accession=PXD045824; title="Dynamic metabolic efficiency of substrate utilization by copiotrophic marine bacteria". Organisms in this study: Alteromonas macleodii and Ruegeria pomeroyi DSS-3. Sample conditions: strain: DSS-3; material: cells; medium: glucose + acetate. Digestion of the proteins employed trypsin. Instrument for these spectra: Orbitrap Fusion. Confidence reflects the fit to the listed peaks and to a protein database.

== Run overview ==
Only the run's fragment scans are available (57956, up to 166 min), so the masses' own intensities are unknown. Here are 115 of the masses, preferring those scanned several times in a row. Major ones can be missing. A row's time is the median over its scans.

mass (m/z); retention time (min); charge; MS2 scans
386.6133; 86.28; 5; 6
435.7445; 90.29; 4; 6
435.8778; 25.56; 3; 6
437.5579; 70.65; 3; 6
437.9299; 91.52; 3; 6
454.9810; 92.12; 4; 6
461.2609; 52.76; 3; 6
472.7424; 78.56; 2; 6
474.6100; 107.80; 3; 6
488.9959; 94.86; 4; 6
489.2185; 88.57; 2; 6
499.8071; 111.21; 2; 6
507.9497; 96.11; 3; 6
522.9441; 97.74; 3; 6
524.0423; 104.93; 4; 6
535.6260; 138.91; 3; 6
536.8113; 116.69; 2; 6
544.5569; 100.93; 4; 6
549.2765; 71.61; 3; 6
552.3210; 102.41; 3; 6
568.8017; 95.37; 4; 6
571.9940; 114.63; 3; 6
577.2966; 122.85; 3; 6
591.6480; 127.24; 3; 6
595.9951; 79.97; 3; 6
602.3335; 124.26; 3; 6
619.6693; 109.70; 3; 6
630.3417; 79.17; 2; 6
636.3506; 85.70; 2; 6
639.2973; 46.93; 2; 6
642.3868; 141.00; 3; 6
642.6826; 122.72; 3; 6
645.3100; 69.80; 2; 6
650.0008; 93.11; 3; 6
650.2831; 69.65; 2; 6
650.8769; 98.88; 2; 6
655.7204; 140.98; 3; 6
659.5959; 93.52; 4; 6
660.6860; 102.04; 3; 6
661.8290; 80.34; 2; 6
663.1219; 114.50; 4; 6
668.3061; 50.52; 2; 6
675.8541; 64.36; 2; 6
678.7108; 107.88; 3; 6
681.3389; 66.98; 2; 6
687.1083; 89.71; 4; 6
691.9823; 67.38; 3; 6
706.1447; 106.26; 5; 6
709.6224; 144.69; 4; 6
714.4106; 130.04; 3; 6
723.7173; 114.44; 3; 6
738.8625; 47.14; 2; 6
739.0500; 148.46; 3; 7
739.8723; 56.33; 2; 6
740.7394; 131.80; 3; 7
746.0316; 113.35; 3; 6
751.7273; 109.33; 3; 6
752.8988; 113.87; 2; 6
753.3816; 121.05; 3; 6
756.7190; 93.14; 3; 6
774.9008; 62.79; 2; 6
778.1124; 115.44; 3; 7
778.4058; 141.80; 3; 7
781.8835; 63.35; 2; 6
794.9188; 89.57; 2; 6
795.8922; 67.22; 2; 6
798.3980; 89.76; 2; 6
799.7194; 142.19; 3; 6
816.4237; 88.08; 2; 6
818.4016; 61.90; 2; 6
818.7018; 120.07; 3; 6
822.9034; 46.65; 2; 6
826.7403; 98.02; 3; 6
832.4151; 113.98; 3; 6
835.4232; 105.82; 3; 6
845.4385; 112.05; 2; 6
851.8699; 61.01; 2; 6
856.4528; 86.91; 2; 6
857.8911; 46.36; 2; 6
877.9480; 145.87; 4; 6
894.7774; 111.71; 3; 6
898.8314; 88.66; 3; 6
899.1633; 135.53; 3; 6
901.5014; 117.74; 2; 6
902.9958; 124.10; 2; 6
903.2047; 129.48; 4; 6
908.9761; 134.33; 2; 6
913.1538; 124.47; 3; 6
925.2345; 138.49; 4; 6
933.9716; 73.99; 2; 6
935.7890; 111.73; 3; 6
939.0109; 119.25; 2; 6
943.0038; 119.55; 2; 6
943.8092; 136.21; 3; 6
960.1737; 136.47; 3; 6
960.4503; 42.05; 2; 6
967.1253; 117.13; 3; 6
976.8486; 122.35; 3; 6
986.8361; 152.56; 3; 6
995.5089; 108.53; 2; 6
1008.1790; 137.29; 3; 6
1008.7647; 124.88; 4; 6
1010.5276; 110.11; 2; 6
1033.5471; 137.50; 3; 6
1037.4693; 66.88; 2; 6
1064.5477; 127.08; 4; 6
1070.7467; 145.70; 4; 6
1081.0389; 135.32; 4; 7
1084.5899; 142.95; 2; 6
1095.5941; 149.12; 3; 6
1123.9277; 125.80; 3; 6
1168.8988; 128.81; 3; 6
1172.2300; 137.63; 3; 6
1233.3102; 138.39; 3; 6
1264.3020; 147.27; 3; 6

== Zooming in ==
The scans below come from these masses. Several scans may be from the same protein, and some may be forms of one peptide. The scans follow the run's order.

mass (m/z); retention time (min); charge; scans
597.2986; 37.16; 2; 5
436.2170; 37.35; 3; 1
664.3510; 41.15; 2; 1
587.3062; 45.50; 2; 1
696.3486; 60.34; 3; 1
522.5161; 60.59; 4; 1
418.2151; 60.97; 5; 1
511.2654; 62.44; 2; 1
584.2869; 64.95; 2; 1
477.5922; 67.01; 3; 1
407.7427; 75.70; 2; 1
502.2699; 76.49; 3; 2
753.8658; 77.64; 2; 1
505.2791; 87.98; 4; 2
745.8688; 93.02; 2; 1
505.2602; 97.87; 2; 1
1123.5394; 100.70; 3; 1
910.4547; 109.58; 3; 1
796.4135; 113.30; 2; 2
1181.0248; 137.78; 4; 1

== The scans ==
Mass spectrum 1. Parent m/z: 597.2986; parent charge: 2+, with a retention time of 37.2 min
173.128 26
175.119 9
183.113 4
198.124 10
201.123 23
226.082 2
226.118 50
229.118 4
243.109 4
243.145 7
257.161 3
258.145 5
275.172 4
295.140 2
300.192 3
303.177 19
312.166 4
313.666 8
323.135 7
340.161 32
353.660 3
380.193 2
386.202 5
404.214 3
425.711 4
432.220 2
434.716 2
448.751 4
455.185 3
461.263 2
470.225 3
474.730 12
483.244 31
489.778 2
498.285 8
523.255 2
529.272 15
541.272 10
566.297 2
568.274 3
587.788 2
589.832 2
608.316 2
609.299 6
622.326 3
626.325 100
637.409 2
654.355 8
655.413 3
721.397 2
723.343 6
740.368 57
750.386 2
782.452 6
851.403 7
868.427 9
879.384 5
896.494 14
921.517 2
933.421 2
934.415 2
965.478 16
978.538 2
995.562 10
Peptide: LDPQNPPEQR
Probability: 99%
Protein: Methylamine utilization protein MauG, putative (SPO0858, Q5LV44)
Fragment annotation:
- y1, 175.119
- y2, 303.177
- y3, 432.220
- y4, 529.272
- y5, 626.325
- y5^2, 313.666
- y6, 740.368
- y7, 868.427
- y7^2, 434.716
- y8, 965.478
- y8^2, 483.244
- b2, 229.118
- b5, 568.274
- y5-H2O, 608.316
- y5-NH3, 609.299
- y6-NH3, 723.343
- y7-NH3, 851.403
- y7-H2O^2, 425.711
- y8-NH3^2, 474.730
- a2, 201.123
- int(PQ-CO), 198.124
- int(PQ), 226.118
- int(QN), 243.109
- int(PQN), 340.161
- int(DPQN), 455.185

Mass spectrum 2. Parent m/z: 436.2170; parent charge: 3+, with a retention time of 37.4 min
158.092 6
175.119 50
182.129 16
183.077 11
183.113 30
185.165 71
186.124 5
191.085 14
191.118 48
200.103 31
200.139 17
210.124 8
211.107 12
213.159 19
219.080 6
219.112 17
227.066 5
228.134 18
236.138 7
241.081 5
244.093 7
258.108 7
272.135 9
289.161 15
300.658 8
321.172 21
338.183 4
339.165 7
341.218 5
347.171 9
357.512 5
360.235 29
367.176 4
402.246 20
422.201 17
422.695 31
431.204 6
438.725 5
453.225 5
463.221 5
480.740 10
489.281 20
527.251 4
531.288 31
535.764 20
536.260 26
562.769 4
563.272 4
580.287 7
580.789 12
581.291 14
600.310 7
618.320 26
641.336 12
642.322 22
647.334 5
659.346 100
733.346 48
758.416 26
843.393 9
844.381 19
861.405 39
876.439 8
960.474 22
Peptide: FAQVQDEEGKR
Probability: 99%
Protein: Oxidoreductase, short chain dehydrogenase/reductase family (SPO1965, Q5LS05)
Fragment annotation:
- y1, 175.119
- y3, 360.235
- y4, 489.281
- y5, 618.320
- y6, 733.346
- y6^2, 367.176
- y7, 861.405
- y7^2, 431.204
- y8, 960.474
- y8^2, 480.740
- y10^2, 580.287
- b2, 219.112
- b3, 347.171
- y1-NH3, 158.092
- y4-H2O^2, 236.138
- y5-H2O, 600.310
- y5-H2O^2, 300.658
- y7-H2O, 843.393
- y7-NH3, 844.381
- y7-H2O^2, 422.201
- y7-NH3^2, 422.695
- y9-H2O^2, 535.764
- y9-NH3^2, 536.260
- a2, 191.118
- int(GK), 186.124
- int(AQ), 200.103
- int(QV-CO), 200.139
- int(QV), 228.134
- int(QD), 244.093

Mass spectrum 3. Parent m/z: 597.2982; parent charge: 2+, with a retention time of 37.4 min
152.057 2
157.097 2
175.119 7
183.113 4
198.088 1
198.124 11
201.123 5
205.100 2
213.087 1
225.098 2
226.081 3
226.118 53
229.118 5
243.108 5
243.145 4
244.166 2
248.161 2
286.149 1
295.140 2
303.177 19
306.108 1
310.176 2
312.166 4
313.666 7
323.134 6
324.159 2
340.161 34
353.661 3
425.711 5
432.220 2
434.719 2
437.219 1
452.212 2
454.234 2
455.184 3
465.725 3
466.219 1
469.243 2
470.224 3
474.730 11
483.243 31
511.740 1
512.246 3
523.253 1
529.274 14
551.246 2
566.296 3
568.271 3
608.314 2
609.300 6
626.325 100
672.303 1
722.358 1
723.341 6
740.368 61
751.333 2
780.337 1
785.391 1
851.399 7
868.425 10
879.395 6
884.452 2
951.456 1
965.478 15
The same precursor as scan 1 and at about the same time. Recurring here: that scan's y4, y5, y5^2, y6, y7, y7^2, y8 and y8^2.
Peptide: LDPQNPPEQR
Probability: 99%
Protein: Methylamine utilization protein MauG, putative (SPO0858, Q5LV44)
Fragment annotation:
- y1, 175.119
- y2, 303.177
- y3, 432.220
- y4, 529.274
- y5, 626.325
- y5^2, 313.666
- y6, 740.368
- y7, 868.425
- y7^2, 434.719
- y8, 965.478
- y8^2, 483.243
- b2, 229.118
- b4, 454.234
- b5, 568.271
- y2-NH3, 286.149
- y4-NH3, 512.246
- y5-H2O, 608.314
- y5-NH3, 609.300
- y6-H2O, 722.358
- y6-NH3, 723.341
- y7-NH3, 851.399
- y7-H2O^2, 425.711
- y8-NH3^2, 474.730
- b5-NH3, 551.246
- a2, 201.123
- int(PQ-CO), 198.124
- int(DP), 213.087
- int(PQ), 226.118
- int(QN), 243.108
- int(PQN), 340.161
- int(PPEQ), 452.212
- int(DPQN), 455.184

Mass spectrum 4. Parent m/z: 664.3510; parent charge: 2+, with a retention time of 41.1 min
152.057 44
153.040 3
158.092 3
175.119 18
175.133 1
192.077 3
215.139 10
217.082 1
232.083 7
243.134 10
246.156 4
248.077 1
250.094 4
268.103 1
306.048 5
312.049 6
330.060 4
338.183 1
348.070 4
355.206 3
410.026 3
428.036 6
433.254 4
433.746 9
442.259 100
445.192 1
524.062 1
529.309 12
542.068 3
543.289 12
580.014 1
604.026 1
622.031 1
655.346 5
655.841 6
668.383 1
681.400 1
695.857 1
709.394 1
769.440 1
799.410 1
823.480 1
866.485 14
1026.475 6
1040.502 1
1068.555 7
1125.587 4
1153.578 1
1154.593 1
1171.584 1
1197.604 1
Peptide: LESDPTRPSGIR
Probability: 90%
Protein: Methylamine utilization protein MauG, putative (SPO0858, Q5LV44)
Fragment annotation:
- y1, 175.119
- y5, 529.309
- y8^2, 442.259
- y10^2, 543.289
- b2, 243.134
- b4, 445.192
- b10, 1040.502
- b11, 1153.578
- y1-NH3, 158.092
- y6-NH3, 668.383
- y7-NH3, 769.440
- y8-NH3, 866.485
- y8-H2O^2, 433.254
- y8-NH3^2, 433.746
- y10-NH3, 1068.555
- a2, 215.139
- a11, 1125.587
- p-H2O^2, 655.346
- p-NH3^2, 655.841
- int(ES), 217.082
- int(PTR), 355.206

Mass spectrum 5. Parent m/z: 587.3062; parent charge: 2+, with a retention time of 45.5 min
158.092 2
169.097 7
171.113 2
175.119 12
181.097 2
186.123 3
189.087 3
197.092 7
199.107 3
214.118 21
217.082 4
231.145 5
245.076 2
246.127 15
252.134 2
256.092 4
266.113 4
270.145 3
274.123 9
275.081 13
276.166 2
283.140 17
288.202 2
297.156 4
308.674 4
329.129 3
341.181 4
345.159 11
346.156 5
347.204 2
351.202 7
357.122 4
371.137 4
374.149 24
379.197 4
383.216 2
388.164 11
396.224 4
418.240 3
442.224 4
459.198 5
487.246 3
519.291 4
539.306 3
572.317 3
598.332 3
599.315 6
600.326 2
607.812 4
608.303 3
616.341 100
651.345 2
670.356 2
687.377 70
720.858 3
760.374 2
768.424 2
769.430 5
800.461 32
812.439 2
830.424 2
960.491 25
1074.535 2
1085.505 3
Peptide: VNC(cam)LAPTAATR
Probability: 99%
Protein: Oxidoreductase, short chain dehydrogenase/reductase family (SPO1965, Q5LS05)
Fragment annotation:
- y1, 175.119
- y2, 276.166
- y3, 347.204
- y4, 418.240
- y5, 519.291
- y6, 616.341
- y6^2, 308.674
- y7, 687.377
- y8, 800.461
- y9, 960.491
- y10, 1074.535
- b2, 214.118
- b3, 374.149
- y1-NH3, 158.092
- y6-H2O, 598.332
- y6-NH3, 599.315
- y7-NH3, 670.356
- b2-NH3, 197.092
- b3-NH3, 357.122
- a2, 186.123
- a3, 346.156
- int(AP), 169.097
- int(PT-CO), 171.113
- int(PT-H2O), 181.097
- int(PT), 199.107
- int(C(cam)L-CO), 246.127
- int(APT-H2O), 252.134
- int(APT), 270.145
- int(C(cam)L), 274.123
- int(NC(cam)), 275.081
- int(APTA), 341.181
- int(C(cam)LA), 345.159
- int(NC(cam)L), 388.164

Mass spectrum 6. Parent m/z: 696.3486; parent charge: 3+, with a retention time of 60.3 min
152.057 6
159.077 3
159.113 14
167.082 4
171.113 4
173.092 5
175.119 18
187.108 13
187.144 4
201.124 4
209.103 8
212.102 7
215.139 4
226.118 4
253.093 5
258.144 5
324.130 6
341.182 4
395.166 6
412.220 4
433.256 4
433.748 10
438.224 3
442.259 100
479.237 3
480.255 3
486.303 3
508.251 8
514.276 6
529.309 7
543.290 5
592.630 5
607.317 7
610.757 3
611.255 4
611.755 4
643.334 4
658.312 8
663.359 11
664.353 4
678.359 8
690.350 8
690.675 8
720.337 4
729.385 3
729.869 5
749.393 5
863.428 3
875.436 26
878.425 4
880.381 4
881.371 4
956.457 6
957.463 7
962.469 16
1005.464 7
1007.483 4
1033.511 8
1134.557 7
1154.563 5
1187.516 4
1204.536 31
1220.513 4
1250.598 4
Compared with scan 4, the neutral mass is about 759.34 Da heavier. Shared peaks include that scan's y1, y5, y8^2 and y10^2. Moved by the same mass: scan 4's b4 to 1204.536 (b10 here).
Peptide: FFHDGRLESDPTRPSGIR
Probability: 90%
Protein: Methylamine utilization protein MauG, putative (SPO0858, Q5LV44)
Fragment annotation:
- y1, 175.119
- y5, 529.309
- y8^2, 442.259
- y10^2, 543.290
- y12^2, 664.353
- b10, 1204.536
- y8-H2O^2, 433.256
- y8-NH3^2, 433.748
- b10-NH3, 1187.516
- p-H2O^3, 690.350
- p-NH3^3, 690.675
- int(SGI), 258.144

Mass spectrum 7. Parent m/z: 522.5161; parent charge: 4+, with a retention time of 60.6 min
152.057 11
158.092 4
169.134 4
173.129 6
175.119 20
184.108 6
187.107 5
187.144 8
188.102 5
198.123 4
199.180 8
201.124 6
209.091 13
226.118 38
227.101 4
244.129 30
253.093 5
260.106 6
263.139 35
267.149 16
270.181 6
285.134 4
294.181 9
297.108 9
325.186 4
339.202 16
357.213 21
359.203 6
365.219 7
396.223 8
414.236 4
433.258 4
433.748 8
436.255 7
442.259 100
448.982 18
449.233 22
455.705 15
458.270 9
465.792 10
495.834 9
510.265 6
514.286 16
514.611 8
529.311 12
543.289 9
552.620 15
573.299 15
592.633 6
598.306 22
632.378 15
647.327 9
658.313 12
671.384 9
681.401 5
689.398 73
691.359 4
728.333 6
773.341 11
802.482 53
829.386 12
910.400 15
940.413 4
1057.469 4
Same neutral mass as scan 6, in a different charge state and at about the same time. The peaks in common include that scan's y1, y5, y8^2 and y10^2.
Peptide: FFHDGRLESDPTRPSGIR
Probability: 90%
Protein: Methylamine utilization protein MauG, putative (SPO0858, Q5LV44)
Fragment annotation:
- y1, 175.119
- y5, 529.311
- y8^2, 442.259
- y10^2, 543.289
- y15^3, 552.620
- y16^3, 598.306
- y16^4, 448.982
- y17^3, 647.327
- y1-NH3, 158.092
- y8-H2O^2, 433.258
- y8-NH3^2, 433.748
- a2, 267.149
- y16^4+i, 449.233
Probable second peptide in the scan: DKIGPVAAFK/2 at m/z 523.31, with b2 244.129, y2 294.181, b3 357.213, y3 365.219, b4 414.236, y4 436.255, y6 632.378, y7 689.398, y8 802.482

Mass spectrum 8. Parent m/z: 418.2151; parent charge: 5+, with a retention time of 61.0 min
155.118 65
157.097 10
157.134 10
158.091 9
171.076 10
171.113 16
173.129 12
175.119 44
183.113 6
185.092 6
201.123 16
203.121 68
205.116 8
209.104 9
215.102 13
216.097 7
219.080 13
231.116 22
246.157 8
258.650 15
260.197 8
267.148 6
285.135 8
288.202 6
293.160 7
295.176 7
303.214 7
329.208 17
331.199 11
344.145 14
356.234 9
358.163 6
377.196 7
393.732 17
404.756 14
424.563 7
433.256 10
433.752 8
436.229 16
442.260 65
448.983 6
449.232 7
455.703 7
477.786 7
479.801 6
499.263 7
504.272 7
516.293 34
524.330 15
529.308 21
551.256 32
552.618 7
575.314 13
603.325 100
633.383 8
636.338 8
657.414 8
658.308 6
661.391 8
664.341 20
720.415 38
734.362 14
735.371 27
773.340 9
The same neutral mass as scan 7, at another charge and at about the same time. Shared peaks include that scan's y1, y5, y8^2 and y15^3.
Peptide: FFHDGRLESDPTRPSGIR
Probability: 90%
Protein: Methylamine utilization protein MauG, putative (SPO0858, Q5LV44)
Fragment annotation:
- y1, 175.119
- y2, 288.202
- y5, 529.308
- y7^2, 393.732
- y8^2, 442.260
- y8^3, 295.176
- y15^3, 552.618
- y1-NH3, 158.091
- y8-H2O^2, 433.256
- a2, 267.148

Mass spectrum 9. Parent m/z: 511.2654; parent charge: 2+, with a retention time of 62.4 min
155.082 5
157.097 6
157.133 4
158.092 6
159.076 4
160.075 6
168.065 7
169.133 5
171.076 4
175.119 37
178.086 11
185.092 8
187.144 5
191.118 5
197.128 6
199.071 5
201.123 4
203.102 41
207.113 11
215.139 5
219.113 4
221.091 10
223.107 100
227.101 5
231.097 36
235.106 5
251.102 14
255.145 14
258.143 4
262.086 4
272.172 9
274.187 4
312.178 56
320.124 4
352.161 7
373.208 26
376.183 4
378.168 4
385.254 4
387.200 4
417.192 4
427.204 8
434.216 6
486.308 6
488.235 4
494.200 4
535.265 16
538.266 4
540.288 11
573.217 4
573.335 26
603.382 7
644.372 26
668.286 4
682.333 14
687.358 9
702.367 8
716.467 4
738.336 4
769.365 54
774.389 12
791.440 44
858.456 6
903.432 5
Peptide: TEFASTLPR
Probability: 90%
Protein: Transcriptional regulator, MarR family (SPOA0405, Q5LKH6)
Fragment annotation:
- y1, 175.119
- y2, 272.172
- y3, 385.254
- y4, 486.308
- y5, 573.335
- y6, 644.372
- y7, 791.440
- b2, 231.097
- b3, 378.168
- y1-NH3, 158.092
- y2-NH3, 255.145
- a2, 203.102
- int(ASTL), 373.208
Probable second peptide in the scan: VPGGGTC(cam)ESFLDHR/3 at m/z 511.24, with b2 197.128, y2 312.178, y3 427.204, y4 540.288, y5 687.358, y6 774.389, y7 903.432

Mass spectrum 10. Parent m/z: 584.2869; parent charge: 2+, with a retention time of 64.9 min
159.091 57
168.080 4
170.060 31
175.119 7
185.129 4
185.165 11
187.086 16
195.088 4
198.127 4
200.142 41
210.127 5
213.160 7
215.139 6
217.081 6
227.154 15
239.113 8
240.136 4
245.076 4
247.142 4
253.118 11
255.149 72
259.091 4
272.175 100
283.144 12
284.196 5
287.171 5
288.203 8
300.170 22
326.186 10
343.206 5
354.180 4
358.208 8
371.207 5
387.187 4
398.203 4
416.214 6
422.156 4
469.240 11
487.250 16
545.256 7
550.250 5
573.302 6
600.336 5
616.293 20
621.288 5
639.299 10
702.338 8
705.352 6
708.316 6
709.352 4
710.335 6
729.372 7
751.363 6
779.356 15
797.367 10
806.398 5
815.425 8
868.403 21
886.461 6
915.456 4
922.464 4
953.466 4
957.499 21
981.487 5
Peptide: ELTDAFSQTR
Probability: 50%
Protein: Oxidoreductase, short chain dehydrogenase/reductase family (SPO1965, Q5LS05), if the peptide is right
Fragment annotation:
- y1, 175.119
- y6, 709.352
- y5-NH3, 621.288
- a2, 215.139

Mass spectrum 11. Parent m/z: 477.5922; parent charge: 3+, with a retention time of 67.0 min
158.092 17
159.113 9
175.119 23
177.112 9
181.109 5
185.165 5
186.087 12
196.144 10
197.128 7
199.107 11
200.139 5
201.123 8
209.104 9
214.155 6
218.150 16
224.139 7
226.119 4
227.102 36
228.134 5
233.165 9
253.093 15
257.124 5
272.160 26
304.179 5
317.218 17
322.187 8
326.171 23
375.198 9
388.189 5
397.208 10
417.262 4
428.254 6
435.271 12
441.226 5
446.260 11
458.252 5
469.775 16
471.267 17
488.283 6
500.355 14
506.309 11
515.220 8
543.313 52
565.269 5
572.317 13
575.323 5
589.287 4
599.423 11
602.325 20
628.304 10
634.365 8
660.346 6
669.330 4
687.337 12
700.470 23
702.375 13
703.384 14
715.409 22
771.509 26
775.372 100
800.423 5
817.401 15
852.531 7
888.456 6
Peptide: FLRGEGDLPEVAK
Probability: 99%
Protein: Methylamine utilization protein MauG, putative (SPO0858, Q5LV44)
Fragment annotation:
- y2, 218.150
- y3, 317.218
- y3^2, 159.113
- y4, 446.260
- y5, 543.313
- y5^2, 272.160
- b3, 417.262
- b6, 660.346
- b7, 775.372
- b7^2, 388.189
- b8, 888.456
- y2-H2O, 200.139
- y2-NH3, 201.123
- y4-H2O, 428.254
- a2, 233.165
- int(DLP), 326.171
- int(PEVA), 397.208

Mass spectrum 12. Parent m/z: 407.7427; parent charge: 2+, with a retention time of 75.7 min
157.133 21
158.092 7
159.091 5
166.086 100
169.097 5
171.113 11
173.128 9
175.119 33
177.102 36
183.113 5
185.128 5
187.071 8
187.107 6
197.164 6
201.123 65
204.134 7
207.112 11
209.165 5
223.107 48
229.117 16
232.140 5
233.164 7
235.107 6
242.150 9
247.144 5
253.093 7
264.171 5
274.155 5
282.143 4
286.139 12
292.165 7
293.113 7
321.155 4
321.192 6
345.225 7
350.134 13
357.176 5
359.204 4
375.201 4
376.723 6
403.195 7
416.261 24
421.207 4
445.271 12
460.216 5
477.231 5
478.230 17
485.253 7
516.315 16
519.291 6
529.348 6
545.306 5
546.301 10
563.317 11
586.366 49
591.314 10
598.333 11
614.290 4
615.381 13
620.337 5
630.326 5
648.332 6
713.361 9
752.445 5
Peptide: DLGLAIGR
Probability: 99%
Protein: Peptidase, T4 family (SPO3135, Q5LNR8)
Fragment annotation:
- y1, 175.119
- y2, 232.140
- y3, 345.225
- y4, 416.261
- y5, 529.348
- y6, 586.366
- b2, 229.117
- b3, 286.139
- y1-NH3, 158.092
- a2, 201.123
- int(GLA), 242.150
Probable second peptide in the scan: KYEGLGF/2 at m/z 407.21, with y1 166.086, y2 223.107, b2 292.165, b3 421.207, b4 478.230, b5 591.314, b6 648.332

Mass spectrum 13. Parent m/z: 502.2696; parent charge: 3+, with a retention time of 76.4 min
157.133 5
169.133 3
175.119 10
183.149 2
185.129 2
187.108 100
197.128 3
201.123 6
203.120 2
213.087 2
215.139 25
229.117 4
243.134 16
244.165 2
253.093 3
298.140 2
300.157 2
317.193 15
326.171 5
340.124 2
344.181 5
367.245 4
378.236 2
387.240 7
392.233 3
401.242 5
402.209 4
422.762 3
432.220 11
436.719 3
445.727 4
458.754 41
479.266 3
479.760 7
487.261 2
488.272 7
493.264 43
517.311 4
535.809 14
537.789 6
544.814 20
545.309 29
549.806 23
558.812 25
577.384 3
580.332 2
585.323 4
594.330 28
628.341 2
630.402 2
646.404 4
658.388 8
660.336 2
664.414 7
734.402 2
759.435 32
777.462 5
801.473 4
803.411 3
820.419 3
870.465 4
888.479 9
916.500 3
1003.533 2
Peptide: SVMIDATYLKAHR
Probability: 60%
Protein: IS5 family transposase (KBY27_09085, A0A9Q3WKQ6), if the peptide is right
Fragment annotation:
- y1, 175.119
- y9^2, 537.789
- y10^2, 594.330
- b2, 187.108
- y10-H2O^2, 585.323
- int(IDA), 300.157

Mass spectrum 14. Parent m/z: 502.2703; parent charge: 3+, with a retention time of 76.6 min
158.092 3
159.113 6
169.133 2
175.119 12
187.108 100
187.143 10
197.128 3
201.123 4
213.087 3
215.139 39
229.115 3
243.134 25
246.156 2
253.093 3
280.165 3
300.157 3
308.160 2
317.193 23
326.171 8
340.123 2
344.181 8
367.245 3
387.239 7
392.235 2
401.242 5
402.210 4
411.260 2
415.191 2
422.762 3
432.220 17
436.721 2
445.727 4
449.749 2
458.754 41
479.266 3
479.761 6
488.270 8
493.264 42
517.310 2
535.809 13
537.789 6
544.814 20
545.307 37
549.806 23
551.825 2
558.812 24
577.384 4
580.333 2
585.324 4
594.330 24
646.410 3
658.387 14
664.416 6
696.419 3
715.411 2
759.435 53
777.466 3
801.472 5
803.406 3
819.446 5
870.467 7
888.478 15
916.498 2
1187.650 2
Peptide: SVMIDATYLKAHR
Probability: 90%
Protein: IS5 family transposase (KBY27_09085, A0A9Q3WKQ6)
Fragment annotation:
- y1, 175.119
- y9^2, 537.789
- y10, 1187.650
- y10^2, 594.330
- b2, 187.108
- y1-NH3, 158.092
- y10-H2O^2, 585.324
- a2, 159.113
- int(IDA), 300.157

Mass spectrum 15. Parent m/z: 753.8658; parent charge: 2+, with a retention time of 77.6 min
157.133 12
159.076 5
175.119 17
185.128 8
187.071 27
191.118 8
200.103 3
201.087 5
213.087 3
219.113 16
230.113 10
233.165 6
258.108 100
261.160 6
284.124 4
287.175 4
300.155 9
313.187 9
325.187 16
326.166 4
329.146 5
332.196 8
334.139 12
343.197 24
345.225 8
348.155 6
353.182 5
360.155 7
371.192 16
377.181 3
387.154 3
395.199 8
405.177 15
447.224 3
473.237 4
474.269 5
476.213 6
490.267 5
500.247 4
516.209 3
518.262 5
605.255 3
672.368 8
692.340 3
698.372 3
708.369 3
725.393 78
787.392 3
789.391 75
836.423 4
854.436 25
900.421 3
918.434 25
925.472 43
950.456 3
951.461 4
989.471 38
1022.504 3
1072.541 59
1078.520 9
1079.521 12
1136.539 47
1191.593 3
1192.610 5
Peptide: ADAIFAEPAM(ox)EAVR
Probability: 99%
Protein: Methylamine utilization protein MauG, putative (SPO0858, Q5LV44)
Fragment annotation:
- y1, 175.119
- y3, 345.225
- y4, 474.269
- y6, 692.340
- y7, 789.391
- y7^2, 395.199
- y8, 918.434
- y9, 989.471
- y10, 1136.539
- b2, 187.071
- b3, 258.108
- b4, 371.192
- b5, 518.262
- y7-CH4SO, 725.393
- y8-CH4SO, 854.436
- y8-H2O, 900.421
- y9-CH4SO, 925.472
- y10-CH4SO, 1072.541
- b4-H2O, 353.182
- b5-H2O, 500.247
- a2, 159.076
- a3, 230.113
- a4, 343.197
- a5, 490.267
- int(FA-CO), 191.118
- int(AE), 201.087
- int(FA), 219.113
- int(IF-CO), 233.165
- int(IF), 261.160
- int(DAI), 300.155
- int(AIF), 332.196
- int(FAE), 348.155
- int(DAIF), 447.224
- int(PAM(ox)EA), 516.209
Probable second peptide in the scan: LAQLGAYDSPEIAR/2 at m/z 752.39, with b2 185.128, b3 313.187, y6 672.368, y7 787.392, y8 950.456, y10 1078.520, y11 1191.593

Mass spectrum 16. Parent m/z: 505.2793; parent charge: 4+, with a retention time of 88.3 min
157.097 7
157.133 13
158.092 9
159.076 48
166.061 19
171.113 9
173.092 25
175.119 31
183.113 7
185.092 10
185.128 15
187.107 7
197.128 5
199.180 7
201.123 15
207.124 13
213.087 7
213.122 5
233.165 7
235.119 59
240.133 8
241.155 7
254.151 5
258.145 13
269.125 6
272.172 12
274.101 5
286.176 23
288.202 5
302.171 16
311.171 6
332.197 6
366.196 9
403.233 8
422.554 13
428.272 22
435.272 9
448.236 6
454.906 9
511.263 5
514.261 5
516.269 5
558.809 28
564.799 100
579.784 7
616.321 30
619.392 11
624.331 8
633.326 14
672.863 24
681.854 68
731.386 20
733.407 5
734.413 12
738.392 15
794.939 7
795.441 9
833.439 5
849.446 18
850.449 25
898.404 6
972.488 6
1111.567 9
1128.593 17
Peptide: TGVTAILPHPGNVFADRPR
Probability: 99%
Protein: Peptidase, T4 family (SPO3135, Q5LNR8)
Fragment annotation:
- y1, 175.119
- y2, 272.172
- y3, 428.272
- y9^2, 516.269
- y10, 1128.593
- y10^2, 564.799
- y11^2, 633.326
- y11^3, 422.554
- y12^2, 681.854
- y12^3, 454.906
- y14^2, 794.939
- b2, 159.076
- b3, 258.145
- y1-NH3, 158.092
- y10-NH3, 1111.567
- b3-H2O, 240.133
- int(GV), 157.097
- int(AI-CO), 157.133
- int(TA), 173.092
- int(VT-H2O), 183.113
- int(AI), 185.128
- int(VT), 201.123
- int(PH-CO), 207.124
- int(PH), 235.119
- int(PGN), 269.125
- int(TAI), 286.176
- y14^2+i, 795.441

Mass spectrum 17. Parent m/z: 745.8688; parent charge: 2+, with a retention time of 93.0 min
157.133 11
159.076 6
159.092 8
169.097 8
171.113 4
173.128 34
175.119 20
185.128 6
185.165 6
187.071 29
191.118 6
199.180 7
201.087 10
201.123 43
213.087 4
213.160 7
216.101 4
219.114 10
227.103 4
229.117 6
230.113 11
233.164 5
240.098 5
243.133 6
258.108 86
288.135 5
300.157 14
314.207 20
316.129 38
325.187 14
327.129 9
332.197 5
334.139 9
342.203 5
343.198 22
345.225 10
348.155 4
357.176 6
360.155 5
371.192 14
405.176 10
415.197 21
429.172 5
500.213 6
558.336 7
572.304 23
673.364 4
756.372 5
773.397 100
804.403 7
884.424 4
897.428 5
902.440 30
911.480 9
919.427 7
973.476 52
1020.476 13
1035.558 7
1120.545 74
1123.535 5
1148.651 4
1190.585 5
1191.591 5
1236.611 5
Compared with scan 15, the neutral mass is about 15.99 Da lighter. The peaks in common include scan 15's b2, b3, b4, y1 and y3. Moved by the same mass: that scan's y7 to 773.397, y8 to 902.440, y9 to 973.476, y10 to 1120.545.
Peptide: ADAIFAEPAMEAVR
Probability: 99%
Protein: Methylamine utilization protein MauG, putative (SPO0858, Q5LV44)
Fragment annotation:
- y1, 175.119
- y3, 345.225
- y7, 773.397
- y8, 902.440
- y9, 973.476
- y10, 1120.545
- b2, 187.071
- b3, 258.108
- b4, 371.192
- y7-NH3, 756.372
- y8-H2O, 884.424
- b3-H2O, 240.098
- a2, 159.076
- a3, 230.113
- a4, 343.198
- int(AI-CO), 157.133
- int(PA), 169.097
- int(AV), 171.113
- int(AI), 185.128
- int(FA-CO), 191.118
- int(AE), 201.087
- int(FA), 219.114
- int(EP), 227.103
- int(DAI), 300.157
- int(AIF), 332.197
- int(FAE), 348.155
- int(PAMEA), 500.213

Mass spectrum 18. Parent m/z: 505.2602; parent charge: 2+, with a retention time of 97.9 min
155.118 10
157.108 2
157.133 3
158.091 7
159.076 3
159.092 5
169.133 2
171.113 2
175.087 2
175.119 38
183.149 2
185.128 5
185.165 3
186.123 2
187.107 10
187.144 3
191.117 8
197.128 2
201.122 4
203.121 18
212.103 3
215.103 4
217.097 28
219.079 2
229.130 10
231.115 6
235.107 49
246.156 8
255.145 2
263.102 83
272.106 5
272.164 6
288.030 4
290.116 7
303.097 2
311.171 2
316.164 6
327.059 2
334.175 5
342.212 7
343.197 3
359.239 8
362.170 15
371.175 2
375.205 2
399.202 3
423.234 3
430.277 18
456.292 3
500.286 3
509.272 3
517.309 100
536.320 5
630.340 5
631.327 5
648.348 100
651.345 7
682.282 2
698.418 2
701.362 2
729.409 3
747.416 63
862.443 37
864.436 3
Peptide: FDVMSALAR
Probability: 99%
Protein: Transcriptional regulator, MarR family (SPOA0405, Q5LKH6)
Fragment annotation:
- y1, 175.119
- y2, 246.156
- y3, 359.239
- y4, 430.277
- y5, 517.309
- y6, 648.348
- y7, 747.416
- y8, 862.443
- b2, 263.102
- b3, 362.170
- y1-H2O, 157.108
- y1-NH3, 158.091
- y2-NH3, 229.130
- y3-NH3, 342.212
- y5-NH3, 500.286
- y6-H2O, 630.340
- y6-NH3, 631.327
- y6-NH3^2, 316.164
- y7-H2O, 729.409
- a2, 235.107
- a3, 334.175
- int(AL-CO), 157.133
- int(SA), 159.076
- int(AL), 185.128
- int(DV-CO), 187.107
- int(VM-CO), 203.121
- int(DV), 215.103
- int(MS), 219.079
- int(VM), 231.115
- int(MSA-H2O), 272.106
- int(MSA), 290.116
- int(SALA), 343.197

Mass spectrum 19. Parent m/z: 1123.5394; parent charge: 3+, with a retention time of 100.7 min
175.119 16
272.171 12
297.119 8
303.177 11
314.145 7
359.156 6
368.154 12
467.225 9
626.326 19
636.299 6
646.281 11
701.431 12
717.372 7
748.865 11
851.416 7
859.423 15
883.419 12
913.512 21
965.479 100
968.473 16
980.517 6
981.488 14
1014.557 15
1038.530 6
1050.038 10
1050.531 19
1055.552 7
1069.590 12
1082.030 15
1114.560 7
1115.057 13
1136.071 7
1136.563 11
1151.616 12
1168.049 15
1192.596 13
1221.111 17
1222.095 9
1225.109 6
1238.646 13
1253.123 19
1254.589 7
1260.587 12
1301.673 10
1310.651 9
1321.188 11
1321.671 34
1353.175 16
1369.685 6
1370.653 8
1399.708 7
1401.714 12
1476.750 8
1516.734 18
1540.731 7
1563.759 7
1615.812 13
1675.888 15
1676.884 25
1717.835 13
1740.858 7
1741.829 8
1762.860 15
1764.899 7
Against scan 1, this peptide measures about 2175.01 Da heavier. The peaks in common include that scan's y1, y2, y5 and y8.
Peptide: FGTSDGVSLGLGDGAVGIGPDM(ox)RLDPQNPPEQR
Probability: 90%
Protein: Methylamine utilization protein MauG, putative (SPO0858, Q5LV44)
Fragment annotation:
- y1, 175.119
- y2, 303.177
- y5, 626.326
- y8, 965.479
- y12^2, 748.865
- y15^2, 883.419
- y17^2, 968.473
- y20^2, 1082.030
- y22^2, 1168.049
- y24^2, 1253.123
- y26^2, 1353.175
- y15-CH4SO^2, 851.416
- y20-CH4SO^2, 1050.038
- y24-CH4SO^2, 1221.111
- b7-H2O, 646.281
- b24-H2O^2, 1136.071
- b24-NH3^2, 1136.563
- int(SDGV), 359.156
- y20-CH4SO^2+i, 1050.531

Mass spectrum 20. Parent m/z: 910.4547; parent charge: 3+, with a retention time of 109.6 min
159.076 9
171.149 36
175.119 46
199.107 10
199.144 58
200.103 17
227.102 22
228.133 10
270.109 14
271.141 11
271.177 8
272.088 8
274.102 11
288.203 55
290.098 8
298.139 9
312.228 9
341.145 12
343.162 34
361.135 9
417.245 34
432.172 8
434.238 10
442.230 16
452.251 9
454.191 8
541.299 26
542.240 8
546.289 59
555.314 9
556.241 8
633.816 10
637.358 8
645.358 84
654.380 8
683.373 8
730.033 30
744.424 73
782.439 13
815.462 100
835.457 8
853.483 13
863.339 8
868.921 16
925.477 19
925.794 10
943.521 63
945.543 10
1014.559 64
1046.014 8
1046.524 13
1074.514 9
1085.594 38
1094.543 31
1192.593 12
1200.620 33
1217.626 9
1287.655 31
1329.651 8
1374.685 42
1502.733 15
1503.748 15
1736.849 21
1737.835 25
Peptide: VVINDLGAATDGTGASSDAAQAVVEEIR
Probability: 99%
Protein: Oxidoreductase, short chain dehydrogenase/reductase family (SPO1965, Q5LS05)
Fragment annotation:
- y1, 175.119
- y2, 288.203
- y3, 417.245
- y4, 546.289
- y5, 645.358
- y6, 744.424
- y7, 815.462
- y8, 943.521
- y9, 1014.559
- y10, 1085.594
- y11, 1200.620
- y12, 1287.655
- y13, 1374.685
- y15, 1502.733
- b2, 199.144
- b3, 312.228
- b5, 541.299
- b6, 654.380
- b8, 782.439
- b9, 853.483
- y2-NH3, 271.177
- b6-NH3, 637.358
- a2, 171.149
- int(GT), 159.076
- int(AQ), 200.103
- int(IN), 228.133
- int(AAQ), 271.141
- int(SSD-H2O), 272.088
- int(TDG), 274.102
- int(SSD), 290.098
- int(IND), 343.162
- int(ASSD), 361.135
- int(VIND), 442.230
- y15+i, 1503.748

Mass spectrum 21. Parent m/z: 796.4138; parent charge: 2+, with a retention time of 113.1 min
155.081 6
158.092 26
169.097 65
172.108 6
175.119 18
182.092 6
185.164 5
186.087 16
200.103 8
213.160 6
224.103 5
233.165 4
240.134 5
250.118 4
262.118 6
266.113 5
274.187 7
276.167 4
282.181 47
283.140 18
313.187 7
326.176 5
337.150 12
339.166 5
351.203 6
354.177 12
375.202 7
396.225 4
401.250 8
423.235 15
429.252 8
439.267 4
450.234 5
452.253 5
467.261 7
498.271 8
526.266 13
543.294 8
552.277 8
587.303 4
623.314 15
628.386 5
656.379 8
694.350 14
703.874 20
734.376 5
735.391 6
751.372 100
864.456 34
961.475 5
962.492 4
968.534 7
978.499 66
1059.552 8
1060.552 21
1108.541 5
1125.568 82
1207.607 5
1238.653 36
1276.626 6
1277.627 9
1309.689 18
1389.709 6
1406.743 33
Peptide: NAPALFNLGAAEFTR
Probability: 99%
Protein: Methylamine utilization protein MauG, putative (SPO0858, Q5LV44)
Fragment annotation:
- y1, 175.119
- y2, 276.167
- y3, 423.235
- y4, 552.277
- y5, 623.314
- y6, 694.350
- y7, 751.372
- y8, 864.456
- y9, 978.499
- y10, 1125.568
- y11, 1238.653
- y12, 1309.689
- y13, 1406.743
- y13^2, 703.874
- b2, 186.087
- b3, 283.140
- b4, 354.177
- b5, 467.261
- y9-NH3, 961.475
- y10-NH3, 1108.541
- y13-NH3, 1389.709
- b3-NH3, 266.113
- b4-NH3, 337.150
- b5-NH3, 450.234
- a2, 158.092
- a5, 439.267
- int(AP), 169.097
- int(GAA), 200.103
- int(APA), 240.134
- int(FN), 262.118
- int(PAL), 282.181
- int(LGAA), 313.187
- int(LFN), 375.202
- int(PALF), 429.252
- int(PALFN), 543.294
- int(PALFNL), 656.379

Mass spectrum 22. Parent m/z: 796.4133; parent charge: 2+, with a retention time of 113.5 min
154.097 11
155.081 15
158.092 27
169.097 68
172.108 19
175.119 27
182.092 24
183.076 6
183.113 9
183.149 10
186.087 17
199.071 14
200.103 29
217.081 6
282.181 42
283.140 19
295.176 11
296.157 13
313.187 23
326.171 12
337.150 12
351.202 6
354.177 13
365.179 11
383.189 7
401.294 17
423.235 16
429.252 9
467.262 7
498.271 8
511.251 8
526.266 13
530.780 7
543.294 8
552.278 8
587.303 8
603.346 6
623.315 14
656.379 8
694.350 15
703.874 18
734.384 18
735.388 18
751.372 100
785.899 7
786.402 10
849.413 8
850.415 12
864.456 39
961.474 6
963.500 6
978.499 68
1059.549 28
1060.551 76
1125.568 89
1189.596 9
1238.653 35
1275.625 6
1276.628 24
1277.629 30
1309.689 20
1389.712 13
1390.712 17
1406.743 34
Same precursor as scan 21 and at about the same time. Shared peaks include that scan's y7, y8, y9, y10, y11, y12, y13 and y13^2.
Peptide: NAPALFNLGAAEFTR
Probability: 99%
Protein: Methylamine utilization protein MauG, putative (SPO0858, Q5LV44)
Fragment annotation:
- y1, 175.119
- y3, 423.235
- y4, 552.278
- y5, 623.315
- y6, 694.350
- y7, 751.372
- y8, 864.456
- y9, 978.499
- y10, 1125.568
- y11, 1238.653
- y12, 1309.689
- y13, 1406.743
- y13^2, 703.874
- b2, 186.087
- b3, 283.140
- b4, 354.177
- b5, 467.262
- y9-NH3, 961.474
- y13-NH3, 1389.712
- b4-NH3, 337.150
- a2, 158.092
- int(AP), 169.097
- int(GAA), 200.103
- int(PAL), 282.181
- int(LGAA), 313.187
- int(PALF), 429.252
- int(PALFN), 543.294
- int(PALFNL), 656.379
- y13-NH3+i, 1390.712

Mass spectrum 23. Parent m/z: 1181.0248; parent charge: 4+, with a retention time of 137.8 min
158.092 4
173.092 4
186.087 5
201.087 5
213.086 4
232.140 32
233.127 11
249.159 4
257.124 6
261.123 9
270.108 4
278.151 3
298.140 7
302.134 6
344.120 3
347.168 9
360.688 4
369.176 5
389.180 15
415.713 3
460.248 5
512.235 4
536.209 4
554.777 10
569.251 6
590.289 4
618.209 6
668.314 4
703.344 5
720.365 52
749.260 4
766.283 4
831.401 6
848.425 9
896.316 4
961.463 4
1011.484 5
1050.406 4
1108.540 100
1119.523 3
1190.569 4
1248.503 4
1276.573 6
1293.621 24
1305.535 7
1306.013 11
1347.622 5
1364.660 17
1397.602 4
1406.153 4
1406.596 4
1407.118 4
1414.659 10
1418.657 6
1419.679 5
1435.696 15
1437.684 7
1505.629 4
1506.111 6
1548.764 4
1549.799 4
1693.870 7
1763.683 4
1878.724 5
Peptide: not identified

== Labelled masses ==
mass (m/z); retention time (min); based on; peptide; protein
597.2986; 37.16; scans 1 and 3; LDPQNPPEQR; Methylamine utilization protein MauG, putative (Q5LV44)
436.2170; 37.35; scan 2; FAQVQDEEGKR; Oxidoreductase, short chain dehydrogenase/reductase family (Q5LS05)
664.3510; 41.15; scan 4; LESDPTRPSGIR; Methylamine utilization protein MauG, putative (Q5LV44)
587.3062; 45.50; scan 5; VNC(cam)LAPTAATR; Oxidoreductase, short chain dehydrogenase/reductase family (Q5LS05)
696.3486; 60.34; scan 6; FFHDGRLESDPTRPSGIR; Methylamine utilization protein MauG, putative (Q5LV44)
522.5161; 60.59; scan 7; FFHDGRLESDPTRPSGIR; Methylamine utilization protein MauG, putative (Q5LV44)
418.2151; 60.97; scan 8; FFHDGRLESDPTRPSGIR; Methylamine utilization protein MauG, putative (Q5LV44)
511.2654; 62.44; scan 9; TEFASTLPR; Transcriptional regulator, MarR family (Q5LKH6)
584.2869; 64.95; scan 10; ELTDAFSQTR (uncertain); Oxidoreductase, short chain dehydrogenase/reductase family (Q5LS05), if the peptide is right
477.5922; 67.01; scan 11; FLRGEGDLPEVAK; Methylamine utilization protein MauG, putative (Q5LV44)
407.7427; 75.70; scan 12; DLGLAIGR; Peptidase, T4 family (Q5LNR8)
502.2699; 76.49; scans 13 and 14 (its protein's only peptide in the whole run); SVMIDATYLKAHR; IS5 family transposase (A0A9Q3WKQ6) (rests on one peptide)
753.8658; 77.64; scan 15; ADAIFAEPAM(ox)EAVR; Methylamine utilization protein MauG, putative (Q5LV44)
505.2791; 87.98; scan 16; TGVTAILPHPGNVFADRPR; Peptidase, T4 family (Q5LNR8)
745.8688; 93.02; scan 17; ADAIFAEPAMEAVR; Methylamine utilization protein MauG, putative (Q5LV44)
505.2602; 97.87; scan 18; FDVMSALAR; Transcriptional regulator, MarR family (Q5LKH6)
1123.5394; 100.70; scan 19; FGTSDGVSLGLGDGAVGIGPDM(ox)RLDPQNPPEQR; Methylamine utilization protein MauG, putative (Q5LV44)
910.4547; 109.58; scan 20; VVINDLGAATDGTGASSDAAQAVVEEIR; Oxidoreductase, short chain dehydrogenase/reductase family (Q5LS05)
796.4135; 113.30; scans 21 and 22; NAPALFNLGAAEFTR; Methylamine utilization protein MauG, putative (Q5LV44)
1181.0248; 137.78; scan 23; unknown; -

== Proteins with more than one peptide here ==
- Scans 1, 3, 4, 6, 7, 8, 11, 15, 17, 19, 21 and 22: 7 peptides of Methylamine utilization protein MauG, putative (SPO0858, Q5LV44). These scans cover residues 23-36, 63-95, 99-131 and 238-250 of its 432 residues.
- Scans 2, 5 and 20: 3 peptides of Oxidoreductase, short chain dehydrogenase/reductase family (SPO1965, Q5LS05). These scans cover residues 34-61, 190-200 and 271-281 of its 309 residues. Scan 10 may belong here too.
- Scans 9 and 18: 2 peptides of Transcriptional regulator, MarR family (SPOA0405, Q5LKH6). These scans cover residues 41-58 of its 155 residues.
- Scans 12 and 16: 2 peptides of Peptidase, T4 family (SPO3135, Q5LNR8). These scans cover residues 6-13 and 43-61 of its 320 residues.